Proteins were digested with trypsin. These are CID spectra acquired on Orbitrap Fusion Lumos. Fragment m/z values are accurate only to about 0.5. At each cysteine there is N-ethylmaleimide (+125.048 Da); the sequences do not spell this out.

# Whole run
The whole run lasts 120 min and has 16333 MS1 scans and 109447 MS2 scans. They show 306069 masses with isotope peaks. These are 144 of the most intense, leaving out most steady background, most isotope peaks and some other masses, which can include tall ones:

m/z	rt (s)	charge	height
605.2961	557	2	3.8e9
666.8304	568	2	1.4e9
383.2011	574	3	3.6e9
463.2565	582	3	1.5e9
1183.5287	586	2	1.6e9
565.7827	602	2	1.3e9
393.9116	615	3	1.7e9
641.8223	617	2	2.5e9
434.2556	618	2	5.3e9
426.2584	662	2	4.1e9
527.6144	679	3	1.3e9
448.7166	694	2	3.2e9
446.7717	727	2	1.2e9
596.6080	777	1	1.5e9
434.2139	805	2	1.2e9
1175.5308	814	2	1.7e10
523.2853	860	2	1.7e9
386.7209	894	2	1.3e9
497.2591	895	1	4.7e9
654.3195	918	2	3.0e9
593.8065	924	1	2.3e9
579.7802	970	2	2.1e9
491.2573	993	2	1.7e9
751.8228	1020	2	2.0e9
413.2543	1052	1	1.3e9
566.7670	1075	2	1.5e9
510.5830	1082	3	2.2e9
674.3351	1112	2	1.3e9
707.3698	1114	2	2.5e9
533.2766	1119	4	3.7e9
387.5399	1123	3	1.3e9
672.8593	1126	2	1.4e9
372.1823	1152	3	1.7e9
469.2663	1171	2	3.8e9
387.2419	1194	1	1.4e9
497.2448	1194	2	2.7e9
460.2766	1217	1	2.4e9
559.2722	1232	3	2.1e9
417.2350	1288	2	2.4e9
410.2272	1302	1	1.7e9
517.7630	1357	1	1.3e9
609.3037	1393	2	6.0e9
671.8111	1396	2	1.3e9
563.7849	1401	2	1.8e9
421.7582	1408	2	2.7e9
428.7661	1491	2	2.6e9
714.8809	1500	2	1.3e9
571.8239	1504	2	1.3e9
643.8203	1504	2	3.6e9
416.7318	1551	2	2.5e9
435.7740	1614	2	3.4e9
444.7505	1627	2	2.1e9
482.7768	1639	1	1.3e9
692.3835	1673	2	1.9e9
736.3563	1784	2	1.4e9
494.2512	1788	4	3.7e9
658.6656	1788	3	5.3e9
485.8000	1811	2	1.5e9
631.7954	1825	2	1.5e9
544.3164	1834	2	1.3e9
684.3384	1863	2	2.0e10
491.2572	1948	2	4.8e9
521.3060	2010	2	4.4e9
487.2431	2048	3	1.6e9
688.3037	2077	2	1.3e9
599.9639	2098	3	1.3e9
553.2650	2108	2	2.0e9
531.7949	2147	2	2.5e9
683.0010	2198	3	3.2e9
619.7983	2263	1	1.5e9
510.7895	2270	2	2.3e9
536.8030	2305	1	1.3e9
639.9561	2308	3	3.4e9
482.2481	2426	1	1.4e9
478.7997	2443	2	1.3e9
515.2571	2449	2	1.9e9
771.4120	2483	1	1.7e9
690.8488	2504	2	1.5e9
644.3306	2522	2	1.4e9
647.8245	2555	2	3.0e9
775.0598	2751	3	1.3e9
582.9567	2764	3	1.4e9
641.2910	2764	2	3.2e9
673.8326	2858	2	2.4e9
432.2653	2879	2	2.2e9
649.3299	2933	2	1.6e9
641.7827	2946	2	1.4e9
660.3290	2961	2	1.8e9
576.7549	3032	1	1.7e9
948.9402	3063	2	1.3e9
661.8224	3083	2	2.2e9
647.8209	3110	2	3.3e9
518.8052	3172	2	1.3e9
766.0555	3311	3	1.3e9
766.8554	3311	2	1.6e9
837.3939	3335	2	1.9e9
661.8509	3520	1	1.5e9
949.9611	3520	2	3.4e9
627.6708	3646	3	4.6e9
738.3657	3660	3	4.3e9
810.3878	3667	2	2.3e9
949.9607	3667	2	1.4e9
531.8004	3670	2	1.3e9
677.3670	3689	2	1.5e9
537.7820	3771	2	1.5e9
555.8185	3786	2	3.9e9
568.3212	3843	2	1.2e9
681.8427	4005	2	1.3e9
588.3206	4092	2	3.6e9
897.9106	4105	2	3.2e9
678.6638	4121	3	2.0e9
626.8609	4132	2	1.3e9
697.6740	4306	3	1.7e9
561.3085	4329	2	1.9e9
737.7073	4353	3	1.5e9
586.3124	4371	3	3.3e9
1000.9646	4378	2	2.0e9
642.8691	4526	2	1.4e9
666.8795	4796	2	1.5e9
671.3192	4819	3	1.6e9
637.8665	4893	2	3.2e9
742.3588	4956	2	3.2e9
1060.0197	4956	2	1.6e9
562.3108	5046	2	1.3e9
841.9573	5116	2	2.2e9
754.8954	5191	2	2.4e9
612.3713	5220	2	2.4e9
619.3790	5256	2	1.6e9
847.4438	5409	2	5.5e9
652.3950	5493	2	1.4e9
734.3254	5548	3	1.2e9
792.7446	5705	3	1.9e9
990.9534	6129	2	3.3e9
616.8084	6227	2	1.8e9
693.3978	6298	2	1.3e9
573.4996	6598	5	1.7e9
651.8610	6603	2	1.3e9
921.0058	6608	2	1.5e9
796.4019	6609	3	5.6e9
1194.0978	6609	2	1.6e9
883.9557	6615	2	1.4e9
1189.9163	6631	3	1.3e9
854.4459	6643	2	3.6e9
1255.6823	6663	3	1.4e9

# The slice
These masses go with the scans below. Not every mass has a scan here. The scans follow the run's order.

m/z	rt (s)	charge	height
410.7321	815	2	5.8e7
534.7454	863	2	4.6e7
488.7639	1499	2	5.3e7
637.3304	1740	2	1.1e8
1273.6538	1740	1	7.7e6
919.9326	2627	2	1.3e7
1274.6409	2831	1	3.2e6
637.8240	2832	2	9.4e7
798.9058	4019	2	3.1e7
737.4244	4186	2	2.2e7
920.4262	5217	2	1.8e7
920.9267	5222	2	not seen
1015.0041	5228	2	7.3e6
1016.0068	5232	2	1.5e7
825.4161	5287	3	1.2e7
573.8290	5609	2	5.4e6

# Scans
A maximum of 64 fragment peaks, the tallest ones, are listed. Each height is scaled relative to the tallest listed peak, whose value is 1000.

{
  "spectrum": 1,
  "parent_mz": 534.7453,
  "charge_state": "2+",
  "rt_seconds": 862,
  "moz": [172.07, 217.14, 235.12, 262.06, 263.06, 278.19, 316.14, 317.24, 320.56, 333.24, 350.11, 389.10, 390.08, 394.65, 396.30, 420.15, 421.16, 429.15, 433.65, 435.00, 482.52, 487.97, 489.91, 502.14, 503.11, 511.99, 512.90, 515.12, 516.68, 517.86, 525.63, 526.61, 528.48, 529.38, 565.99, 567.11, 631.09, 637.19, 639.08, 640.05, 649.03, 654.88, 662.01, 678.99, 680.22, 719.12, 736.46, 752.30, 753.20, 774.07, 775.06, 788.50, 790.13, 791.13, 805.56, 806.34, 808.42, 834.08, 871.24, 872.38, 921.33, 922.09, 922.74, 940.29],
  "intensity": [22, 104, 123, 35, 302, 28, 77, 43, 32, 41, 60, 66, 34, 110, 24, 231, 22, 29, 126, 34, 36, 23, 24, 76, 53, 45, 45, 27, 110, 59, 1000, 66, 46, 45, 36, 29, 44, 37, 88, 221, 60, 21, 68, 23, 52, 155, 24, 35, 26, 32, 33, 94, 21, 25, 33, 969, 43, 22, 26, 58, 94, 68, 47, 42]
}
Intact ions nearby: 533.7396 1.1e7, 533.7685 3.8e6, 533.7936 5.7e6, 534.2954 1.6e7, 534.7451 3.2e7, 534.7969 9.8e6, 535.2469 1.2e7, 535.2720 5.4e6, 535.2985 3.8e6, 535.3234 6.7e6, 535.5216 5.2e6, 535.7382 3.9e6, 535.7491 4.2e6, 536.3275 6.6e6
Candidates, best first:
  FDSGEISADK (0.99)
Interpreted peaks: 262.06 (y2), 333.24 (y3), 420.15 (y4), 806.34 (y8), 921.33 (y9), 263.06 (b2), 350.11 (b3), 515.12 (y5-18), 394.65 (y8-18^2), 389.10 (b4-18), 631.09 (b6-18), 235.12 (a2), 719.12 (y7 or b7-17), 525.63 (p-18^2), 421.16 (y4 M+1)

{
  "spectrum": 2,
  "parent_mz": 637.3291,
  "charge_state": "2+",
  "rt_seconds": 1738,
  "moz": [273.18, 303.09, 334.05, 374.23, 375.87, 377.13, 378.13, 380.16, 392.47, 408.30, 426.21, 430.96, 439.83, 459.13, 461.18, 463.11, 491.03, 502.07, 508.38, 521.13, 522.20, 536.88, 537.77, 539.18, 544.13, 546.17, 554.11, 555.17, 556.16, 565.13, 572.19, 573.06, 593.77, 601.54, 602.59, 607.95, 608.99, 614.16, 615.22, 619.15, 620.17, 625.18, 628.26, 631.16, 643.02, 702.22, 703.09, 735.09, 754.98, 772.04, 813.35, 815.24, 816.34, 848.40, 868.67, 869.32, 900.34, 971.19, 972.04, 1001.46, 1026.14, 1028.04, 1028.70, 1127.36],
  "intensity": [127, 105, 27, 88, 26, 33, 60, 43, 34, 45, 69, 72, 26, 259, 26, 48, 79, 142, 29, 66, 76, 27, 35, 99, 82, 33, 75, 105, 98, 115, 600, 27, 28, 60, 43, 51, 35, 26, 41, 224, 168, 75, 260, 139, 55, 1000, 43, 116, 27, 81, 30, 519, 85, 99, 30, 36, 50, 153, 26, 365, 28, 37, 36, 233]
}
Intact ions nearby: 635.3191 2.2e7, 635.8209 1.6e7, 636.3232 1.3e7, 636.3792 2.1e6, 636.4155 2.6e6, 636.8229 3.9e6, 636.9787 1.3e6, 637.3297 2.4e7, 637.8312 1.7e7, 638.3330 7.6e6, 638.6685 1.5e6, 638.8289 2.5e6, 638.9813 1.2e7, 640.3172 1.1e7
Candidates, best first:
  SGQWIAEQAGVK (0.99)
Interpreted peaks: 303.09 (y3), 374.23 (y4), 502.07 (y5), 631.16 (y6), 702.22 (y7), 815.24 (y8), 1001.46 (y9), 565.13 (y10^2), 593.77 (y11^2), 273.18 (b3), 459.13 (b4), 572.19 (b5), 772.04 (b7), 900.34 (b8), 971.19 (b9), 1127.36 (b11), 614.16 (y6-17), 554.11 (b5-18), 555.17 (b5-17), 625.18 (b6-18), 430.96 (a4), 544.13 (a5), 615.22 (a6), 628.26 (p-18^2), 573.06 (b5 M+1), 703.09 (y7 M+1), 816.34 (y8 M+1), 972.04 (b9 M+1)

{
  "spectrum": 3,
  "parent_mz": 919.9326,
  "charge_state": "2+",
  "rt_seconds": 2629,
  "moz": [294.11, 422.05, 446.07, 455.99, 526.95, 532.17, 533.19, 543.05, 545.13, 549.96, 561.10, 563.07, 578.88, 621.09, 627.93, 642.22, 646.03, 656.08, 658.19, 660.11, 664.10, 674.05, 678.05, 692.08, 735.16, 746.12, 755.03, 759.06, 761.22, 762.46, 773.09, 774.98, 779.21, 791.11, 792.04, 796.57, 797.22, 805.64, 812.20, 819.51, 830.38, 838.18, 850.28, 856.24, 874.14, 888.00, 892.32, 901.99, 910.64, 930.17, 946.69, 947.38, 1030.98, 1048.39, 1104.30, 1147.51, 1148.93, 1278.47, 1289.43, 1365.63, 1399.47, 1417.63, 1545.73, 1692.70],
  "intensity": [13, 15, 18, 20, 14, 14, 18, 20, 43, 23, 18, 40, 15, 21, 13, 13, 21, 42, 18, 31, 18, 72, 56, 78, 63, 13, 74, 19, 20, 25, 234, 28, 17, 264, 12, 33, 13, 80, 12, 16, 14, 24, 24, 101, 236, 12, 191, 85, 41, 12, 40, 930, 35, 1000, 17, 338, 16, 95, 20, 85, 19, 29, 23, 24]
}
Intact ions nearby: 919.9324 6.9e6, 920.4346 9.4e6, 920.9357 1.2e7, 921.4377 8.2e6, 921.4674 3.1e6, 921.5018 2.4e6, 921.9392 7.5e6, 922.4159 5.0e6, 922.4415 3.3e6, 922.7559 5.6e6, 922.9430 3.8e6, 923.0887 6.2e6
Candidates, best first: not identified

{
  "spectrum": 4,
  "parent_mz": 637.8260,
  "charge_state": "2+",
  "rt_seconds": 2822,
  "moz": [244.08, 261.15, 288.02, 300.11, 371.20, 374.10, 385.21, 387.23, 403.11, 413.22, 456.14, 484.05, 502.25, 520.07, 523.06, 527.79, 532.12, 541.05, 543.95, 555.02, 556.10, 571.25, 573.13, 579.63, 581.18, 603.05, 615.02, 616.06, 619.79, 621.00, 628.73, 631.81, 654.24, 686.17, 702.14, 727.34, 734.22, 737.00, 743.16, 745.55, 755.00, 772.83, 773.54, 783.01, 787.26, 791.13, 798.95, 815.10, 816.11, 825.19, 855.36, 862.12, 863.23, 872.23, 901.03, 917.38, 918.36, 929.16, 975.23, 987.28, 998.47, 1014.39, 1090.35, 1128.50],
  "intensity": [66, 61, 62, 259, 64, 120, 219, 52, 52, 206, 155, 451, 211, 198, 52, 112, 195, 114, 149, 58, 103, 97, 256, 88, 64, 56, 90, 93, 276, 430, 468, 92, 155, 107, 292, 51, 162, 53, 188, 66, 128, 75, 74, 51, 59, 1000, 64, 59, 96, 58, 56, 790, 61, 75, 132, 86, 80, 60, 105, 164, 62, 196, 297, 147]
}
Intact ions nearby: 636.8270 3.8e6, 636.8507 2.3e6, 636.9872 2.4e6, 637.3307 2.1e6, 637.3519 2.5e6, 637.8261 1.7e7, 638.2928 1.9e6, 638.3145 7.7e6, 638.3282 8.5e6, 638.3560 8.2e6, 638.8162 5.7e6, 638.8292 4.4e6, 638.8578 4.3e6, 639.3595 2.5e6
Candidates, best first:
  LADIAGLTDEEK (0.99)
Interpreted peaks: 520.07 (y4), 621.00 (y5), 734.22 (y6), 791.13 (y7), 862.12 (y8), 975.23 (y9), 1090.35 (y10), 581.18 (y11^2), 300.11 (b3), 413.22 (b4), 484.05 (b5), 541.05 (b6), 654.24 (b7), 1128.50 (b11), 603.05 (y5-18), 523.06 (b6-18), 385.21 (a4), 456.14 (a5), 727.34 (a8), 628.73 (p-18^2), 863.23 (y8 M+1)

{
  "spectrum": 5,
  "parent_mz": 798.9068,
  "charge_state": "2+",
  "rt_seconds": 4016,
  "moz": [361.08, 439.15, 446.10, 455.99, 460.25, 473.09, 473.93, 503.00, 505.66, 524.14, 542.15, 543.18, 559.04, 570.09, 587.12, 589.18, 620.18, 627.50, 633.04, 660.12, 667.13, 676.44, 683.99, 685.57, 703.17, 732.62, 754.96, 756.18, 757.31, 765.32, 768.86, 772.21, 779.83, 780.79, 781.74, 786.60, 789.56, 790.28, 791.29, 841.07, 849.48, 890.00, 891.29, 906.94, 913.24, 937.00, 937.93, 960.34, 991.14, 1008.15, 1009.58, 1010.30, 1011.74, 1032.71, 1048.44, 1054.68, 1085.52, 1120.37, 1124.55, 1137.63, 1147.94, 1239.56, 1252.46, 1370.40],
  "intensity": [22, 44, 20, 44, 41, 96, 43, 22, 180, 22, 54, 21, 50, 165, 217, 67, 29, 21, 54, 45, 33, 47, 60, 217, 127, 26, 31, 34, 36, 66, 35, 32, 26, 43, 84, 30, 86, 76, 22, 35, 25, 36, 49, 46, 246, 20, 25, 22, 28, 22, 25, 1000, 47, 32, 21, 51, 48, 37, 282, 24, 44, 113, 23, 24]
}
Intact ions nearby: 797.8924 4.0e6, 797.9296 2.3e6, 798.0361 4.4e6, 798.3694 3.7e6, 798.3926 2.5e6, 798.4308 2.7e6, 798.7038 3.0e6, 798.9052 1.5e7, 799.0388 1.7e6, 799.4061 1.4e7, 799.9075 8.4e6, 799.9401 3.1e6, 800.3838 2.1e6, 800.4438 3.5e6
Candidates, best first:
  LLMDNPPLNEDAVR (0.99)
Interpreted peaks: 460.25 (y4), 589.18 (y5), 703.17 (y6), 913.24 (y8), 1010.30 (y9), 505.66 (y9^2), 1124.55 (y10), 1239.56 (y11), 1370.40 (y12), 685.57 (y12^2), 473.09 (b4), 587.12 (b5), 1252.46 (b11), 570.09 (b5-17), 667.13 (b6-17), 1120.37 (b10-17), 789.56 (p-18^2)

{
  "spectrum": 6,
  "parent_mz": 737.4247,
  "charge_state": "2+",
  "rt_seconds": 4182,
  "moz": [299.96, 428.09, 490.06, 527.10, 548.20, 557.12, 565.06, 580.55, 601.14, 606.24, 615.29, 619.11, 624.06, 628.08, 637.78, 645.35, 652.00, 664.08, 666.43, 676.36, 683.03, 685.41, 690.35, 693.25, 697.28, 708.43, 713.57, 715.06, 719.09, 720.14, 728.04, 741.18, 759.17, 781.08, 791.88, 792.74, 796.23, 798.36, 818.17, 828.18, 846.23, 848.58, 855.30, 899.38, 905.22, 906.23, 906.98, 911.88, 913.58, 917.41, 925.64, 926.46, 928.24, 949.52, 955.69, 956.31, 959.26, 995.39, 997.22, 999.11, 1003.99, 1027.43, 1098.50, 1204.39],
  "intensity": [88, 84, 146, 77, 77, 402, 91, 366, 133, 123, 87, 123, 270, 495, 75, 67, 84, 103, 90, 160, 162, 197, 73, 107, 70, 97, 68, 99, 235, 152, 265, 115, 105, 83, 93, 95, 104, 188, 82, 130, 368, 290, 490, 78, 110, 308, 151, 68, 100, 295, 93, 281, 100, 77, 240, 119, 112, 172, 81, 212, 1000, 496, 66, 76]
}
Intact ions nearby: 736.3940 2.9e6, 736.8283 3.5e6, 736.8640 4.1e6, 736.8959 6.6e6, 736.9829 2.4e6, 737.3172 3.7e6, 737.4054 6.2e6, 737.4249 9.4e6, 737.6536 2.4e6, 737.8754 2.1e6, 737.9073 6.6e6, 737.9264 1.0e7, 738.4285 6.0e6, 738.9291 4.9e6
Candidates, best first:
  VYLTAAGGIAPTIAR (0.99)
Interpreted peaks: 557.12 (y5), 628.08 (y6), 741.18 (y7), 798.36 (y8), 855.30 (y9), 428.09 (y9^2), 926.46 (y10), 1098.50 (y12), 606.24 (y13^2), 548.20 (b5), 619.11 (b6), 676.36 (b7), 846.23 (b9), 917.41 (b10), 601.14 (b6-18), 828.18 (b9-18), 899.38 (b10-18)

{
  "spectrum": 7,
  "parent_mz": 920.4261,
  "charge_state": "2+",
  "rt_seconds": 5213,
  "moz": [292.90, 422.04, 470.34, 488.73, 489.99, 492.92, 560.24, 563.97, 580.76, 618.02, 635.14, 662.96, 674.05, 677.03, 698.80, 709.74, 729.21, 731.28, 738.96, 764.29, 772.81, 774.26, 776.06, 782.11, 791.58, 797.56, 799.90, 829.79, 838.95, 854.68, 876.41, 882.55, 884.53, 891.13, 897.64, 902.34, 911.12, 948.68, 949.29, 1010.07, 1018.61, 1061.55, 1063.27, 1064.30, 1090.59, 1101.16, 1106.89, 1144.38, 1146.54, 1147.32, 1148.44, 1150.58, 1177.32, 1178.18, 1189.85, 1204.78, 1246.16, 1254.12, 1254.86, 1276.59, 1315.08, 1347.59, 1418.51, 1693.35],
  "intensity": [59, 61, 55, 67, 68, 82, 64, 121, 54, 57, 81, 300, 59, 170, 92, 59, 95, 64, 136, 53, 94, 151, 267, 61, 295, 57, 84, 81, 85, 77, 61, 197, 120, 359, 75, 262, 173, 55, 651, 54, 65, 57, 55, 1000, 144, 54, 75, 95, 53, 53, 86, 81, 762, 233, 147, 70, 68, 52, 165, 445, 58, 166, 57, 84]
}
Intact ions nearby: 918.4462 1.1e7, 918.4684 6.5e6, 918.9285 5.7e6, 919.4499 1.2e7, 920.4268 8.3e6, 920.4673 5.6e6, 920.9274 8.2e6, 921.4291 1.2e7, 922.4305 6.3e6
Candidates, best first:
  YEEAAVLDPICNSYK (0.99)
Interpreted peaks: 738.96 (y5), 949.29 (y7), 1064.30 (y8), 1177.32 (y9), 1276.59 (y10), 1347.59 (y11), 674.05 (y11^2), 1418.51 (y12), 709.74 (y12^2), 774.26 (y13^2), 838.95 (y14^2), 422.04 (b3), 492.92 (b4), 563.97 (b5), 662.96 (b6), 776.06 (b7), 891.13 (b8), 1101.16 (b10), 1693.35 (b14), 829.79 (y14-18^2), 635.14 (a6), 911.12 (p-18^2), 1178.18 (y9 M+1)

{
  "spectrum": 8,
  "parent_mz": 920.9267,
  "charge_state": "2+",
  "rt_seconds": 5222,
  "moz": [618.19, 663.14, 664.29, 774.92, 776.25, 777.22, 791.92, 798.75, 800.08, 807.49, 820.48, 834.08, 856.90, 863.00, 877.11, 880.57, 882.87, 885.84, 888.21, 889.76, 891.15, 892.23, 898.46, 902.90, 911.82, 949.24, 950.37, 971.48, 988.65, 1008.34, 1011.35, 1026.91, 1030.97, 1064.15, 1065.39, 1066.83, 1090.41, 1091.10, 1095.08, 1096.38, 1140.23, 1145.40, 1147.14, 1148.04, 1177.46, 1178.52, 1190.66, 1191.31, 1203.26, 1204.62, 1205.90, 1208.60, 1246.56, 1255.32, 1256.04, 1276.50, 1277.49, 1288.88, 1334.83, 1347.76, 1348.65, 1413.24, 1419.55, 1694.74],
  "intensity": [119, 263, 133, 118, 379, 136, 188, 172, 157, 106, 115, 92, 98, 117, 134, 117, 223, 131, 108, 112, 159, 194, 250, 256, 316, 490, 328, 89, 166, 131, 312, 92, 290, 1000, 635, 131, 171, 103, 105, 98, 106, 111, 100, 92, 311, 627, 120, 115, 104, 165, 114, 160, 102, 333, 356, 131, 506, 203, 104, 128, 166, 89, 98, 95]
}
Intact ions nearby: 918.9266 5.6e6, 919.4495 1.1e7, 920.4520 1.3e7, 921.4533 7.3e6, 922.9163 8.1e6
Candidates, best first:
  YEEAAVLDPICN(+0.98)SYK (0.50)
  YEEAAVLDPICNSYK with an M+1 precursor (0.20)
The 1 Da shift has two readings: isotope or deamidation.
Interpreted peaks for the leading candidate: 950.37 (y7), 1065.39 (y8), 1178.52 (y9), 1277.49 (y10), 1348.65 (y11), 1419.55 (y12), 774.92 (y13^2), 663.14 (b6), 776.25 (b7), 1694.74 (b14), 911.82 (p-18^2), 664.29 (b6 M+1), 777.22 (b7 M+1)

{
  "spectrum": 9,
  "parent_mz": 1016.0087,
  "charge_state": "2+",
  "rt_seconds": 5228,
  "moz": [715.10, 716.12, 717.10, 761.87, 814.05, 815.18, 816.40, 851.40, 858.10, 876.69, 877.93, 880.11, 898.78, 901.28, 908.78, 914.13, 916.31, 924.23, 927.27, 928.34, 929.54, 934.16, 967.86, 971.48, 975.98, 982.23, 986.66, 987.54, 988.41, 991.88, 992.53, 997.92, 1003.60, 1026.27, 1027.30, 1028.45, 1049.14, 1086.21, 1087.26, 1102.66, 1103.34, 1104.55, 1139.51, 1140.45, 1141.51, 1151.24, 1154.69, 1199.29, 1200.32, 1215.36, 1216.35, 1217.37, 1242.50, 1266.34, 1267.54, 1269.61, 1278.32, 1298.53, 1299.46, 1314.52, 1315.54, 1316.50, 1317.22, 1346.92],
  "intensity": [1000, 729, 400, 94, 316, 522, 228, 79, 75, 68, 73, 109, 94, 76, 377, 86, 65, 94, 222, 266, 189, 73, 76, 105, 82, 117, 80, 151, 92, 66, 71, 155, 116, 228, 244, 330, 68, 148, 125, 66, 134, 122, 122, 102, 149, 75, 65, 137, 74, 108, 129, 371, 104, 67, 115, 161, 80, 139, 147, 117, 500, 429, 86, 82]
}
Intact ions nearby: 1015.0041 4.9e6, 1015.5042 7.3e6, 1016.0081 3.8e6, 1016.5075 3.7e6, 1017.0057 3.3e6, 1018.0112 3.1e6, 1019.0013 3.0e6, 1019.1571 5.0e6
Candidates, best first: no confident match

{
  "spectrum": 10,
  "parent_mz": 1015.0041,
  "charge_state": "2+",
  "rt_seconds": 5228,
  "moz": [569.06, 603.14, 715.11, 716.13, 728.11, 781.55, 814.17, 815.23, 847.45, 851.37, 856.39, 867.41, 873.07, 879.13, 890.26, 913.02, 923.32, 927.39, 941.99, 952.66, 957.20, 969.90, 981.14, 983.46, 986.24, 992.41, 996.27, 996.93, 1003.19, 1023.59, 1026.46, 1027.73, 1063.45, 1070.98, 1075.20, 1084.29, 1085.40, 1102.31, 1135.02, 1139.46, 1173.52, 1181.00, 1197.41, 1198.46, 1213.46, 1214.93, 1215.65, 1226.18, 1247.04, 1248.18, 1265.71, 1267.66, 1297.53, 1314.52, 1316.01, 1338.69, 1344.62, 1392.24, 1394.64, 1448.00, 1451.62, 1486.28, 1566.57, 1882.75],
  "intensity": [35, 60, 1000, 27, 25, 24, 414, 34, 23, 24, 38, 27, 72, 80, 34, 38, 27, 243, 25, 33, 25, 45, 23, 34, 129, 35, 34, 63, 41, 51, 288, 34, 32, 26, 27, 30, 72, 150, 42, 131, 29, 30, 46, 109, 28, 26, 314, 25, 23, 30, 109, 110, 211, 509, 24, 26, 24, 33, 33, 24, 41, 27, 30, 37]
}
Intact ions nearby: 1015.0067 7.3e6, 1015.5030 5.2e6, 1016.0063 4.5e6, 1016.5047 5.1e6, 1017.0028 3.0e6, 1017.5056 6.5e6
Candidates, best first:
  AYCNNAQIVIVPADVADK (0.99)
Interpreted peaks: 715.11 (y7), 814.17 (y8), 927.39 (y9), 1026.46 (y10), 1139.46 (y11), 1267.66 (y12), 1338.69 (y13), 1566.57 (y15), 890.26 (b7), 1003.19 (b8), 1102.31 (b9), 1215.65 (b10), 1314.52 (b11), 1882.75 (b17), 873.07 (b7-17), 986.24 (b8-17), 1084.29 (b9-18), 1085.40 (b9-17), 1197.41 (b10-18), 1198.46 (b10-17), 1297.53 (b11-17), 1394.64 (b12-17), 716.13 (y7 M+1), 815.23 (y8 M+1)

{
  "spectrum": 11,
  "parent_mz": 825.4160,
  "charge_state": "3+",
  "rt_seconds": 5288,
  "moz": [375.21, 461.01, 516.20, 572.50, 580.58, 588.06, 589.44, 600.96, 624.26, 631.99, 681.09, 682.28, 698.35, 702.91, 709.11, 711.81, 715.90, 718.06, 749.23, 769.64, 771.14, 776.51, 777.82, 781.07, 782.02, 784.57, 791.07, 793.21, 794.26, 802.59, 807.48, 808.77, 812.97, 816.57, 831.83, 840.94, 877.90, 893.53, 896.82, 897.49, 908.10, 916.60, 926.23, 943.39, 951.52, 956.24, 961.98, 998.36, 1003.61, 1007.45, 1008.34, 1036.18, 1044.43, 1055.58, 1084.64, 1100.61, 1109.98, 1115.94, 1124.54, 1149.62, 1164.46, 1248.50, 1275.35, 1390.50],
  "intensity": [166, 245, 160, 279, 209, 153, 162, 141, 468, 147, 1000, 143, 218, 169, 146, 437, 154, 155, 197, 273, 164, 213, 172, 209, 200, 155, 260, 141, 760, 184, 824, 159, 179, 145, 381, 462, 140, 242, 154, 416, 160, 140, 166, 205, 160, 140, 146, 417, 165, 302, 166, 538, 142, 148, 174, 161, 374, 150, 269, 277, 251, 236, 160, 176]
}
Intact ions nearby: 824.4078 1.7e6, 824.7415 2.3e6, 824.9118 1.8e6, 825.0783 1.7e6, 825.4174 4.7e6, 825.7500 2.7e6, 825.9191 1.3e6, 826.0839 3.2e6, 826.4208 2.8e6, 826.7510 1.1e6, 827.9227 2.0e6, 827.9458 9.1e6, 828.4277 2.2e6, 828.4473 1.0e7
Candidates, best first:
  AALSDNGLVHGMTVSQVLGYGEQK (0.90)
Interpreted peaks: 461.01 (y4), 624.26 (y5), 681.09 (y6), 794.26 (y7), 893.53 (y8), 749.23 (y14^2), 1109.98 (y21^2), 840.94 (b17^2), 897.49 (b18^2), 926.23 (b19^2), 1007.45 (b20^2), 1036.18 (b21^2), 1100.61 (b22^2), 1164.46 (b23^2), 831.83 (b17-18^2), 998.36 (b20-18^2), 682.28 (y6 M+1)

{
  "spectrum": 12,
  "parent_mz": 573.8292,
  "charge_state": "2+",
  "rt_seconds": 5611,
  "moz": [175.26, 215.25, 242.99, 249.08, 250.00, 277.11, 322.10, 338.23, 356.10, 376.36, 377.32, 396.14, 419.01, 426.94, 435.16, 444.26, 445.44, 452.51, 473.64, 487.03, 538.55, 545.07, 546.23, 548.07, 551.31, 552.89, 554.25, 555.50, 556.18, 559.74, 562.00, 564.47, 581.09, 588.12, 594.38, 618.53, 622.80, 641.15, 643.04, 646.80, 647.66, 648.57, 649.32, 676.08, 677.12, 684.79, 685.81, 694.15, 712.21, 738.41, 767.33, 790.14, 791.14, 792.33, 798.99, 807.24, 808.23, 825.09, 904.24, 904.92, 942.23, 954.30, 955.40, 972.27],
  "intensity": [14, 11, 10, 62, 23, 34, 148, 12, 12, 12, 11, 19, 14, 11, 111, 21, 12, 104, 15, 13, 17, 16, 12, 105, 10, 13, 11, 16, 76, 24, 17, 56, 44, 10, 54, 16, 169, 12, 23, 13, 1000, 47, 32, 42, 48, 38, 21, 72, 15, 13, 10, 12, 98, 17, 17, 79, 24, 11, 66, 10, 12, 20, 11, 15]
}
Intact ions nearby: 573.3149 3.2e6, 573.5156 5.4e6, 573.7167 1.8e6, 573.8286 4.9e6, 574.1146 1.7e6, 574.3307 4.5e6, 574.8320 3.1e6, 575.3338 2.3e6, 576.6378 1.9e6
Candidates, best first:
  EILNELLFR (0.95)
Interpreted peaks: 322.10 (y2), 435.16 (y3), 548.07 (y4), 677.12 (y5), 791.14 (y6), 904.24 (y7), 452.51 (y7^2), 581.09 (b5-18), 694.15 (b6-18), 807.24 (b7-18), 954.30 (b8-18), 792.33 (y6 M+1), 955.40 (b8-18 M+1)

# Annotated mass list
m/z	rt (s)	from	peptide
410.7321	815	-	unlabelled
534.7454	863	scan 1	FDSGEISADK
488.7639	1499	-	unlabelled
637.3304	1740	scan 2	SGQWIAEQAGVK
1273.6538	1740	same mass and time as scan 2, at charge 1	SGQWIAEQAGVK
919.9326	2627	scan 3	unlabelled
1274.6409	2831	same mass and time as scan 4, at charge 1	LADIAGLTDEEK
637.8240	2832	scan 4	LADIAGLTDEEK
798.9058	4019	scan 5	LLMDNPPLNEDAVR
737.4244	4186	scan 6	VYLTAAGGIAPTIAR
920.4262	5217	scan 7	YEEAAVLDPICNSYK
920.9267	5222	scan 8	YEEAAVLDPICN(+0.98)SYK (uncertain)
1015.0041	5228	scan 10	AYCNNAQIVIVPADVADK
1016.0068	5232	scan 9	unlabelled
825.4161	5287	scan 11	AALSDNGLVHGMTVSQVLGYGEQK
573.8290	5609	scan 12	EILNELLFR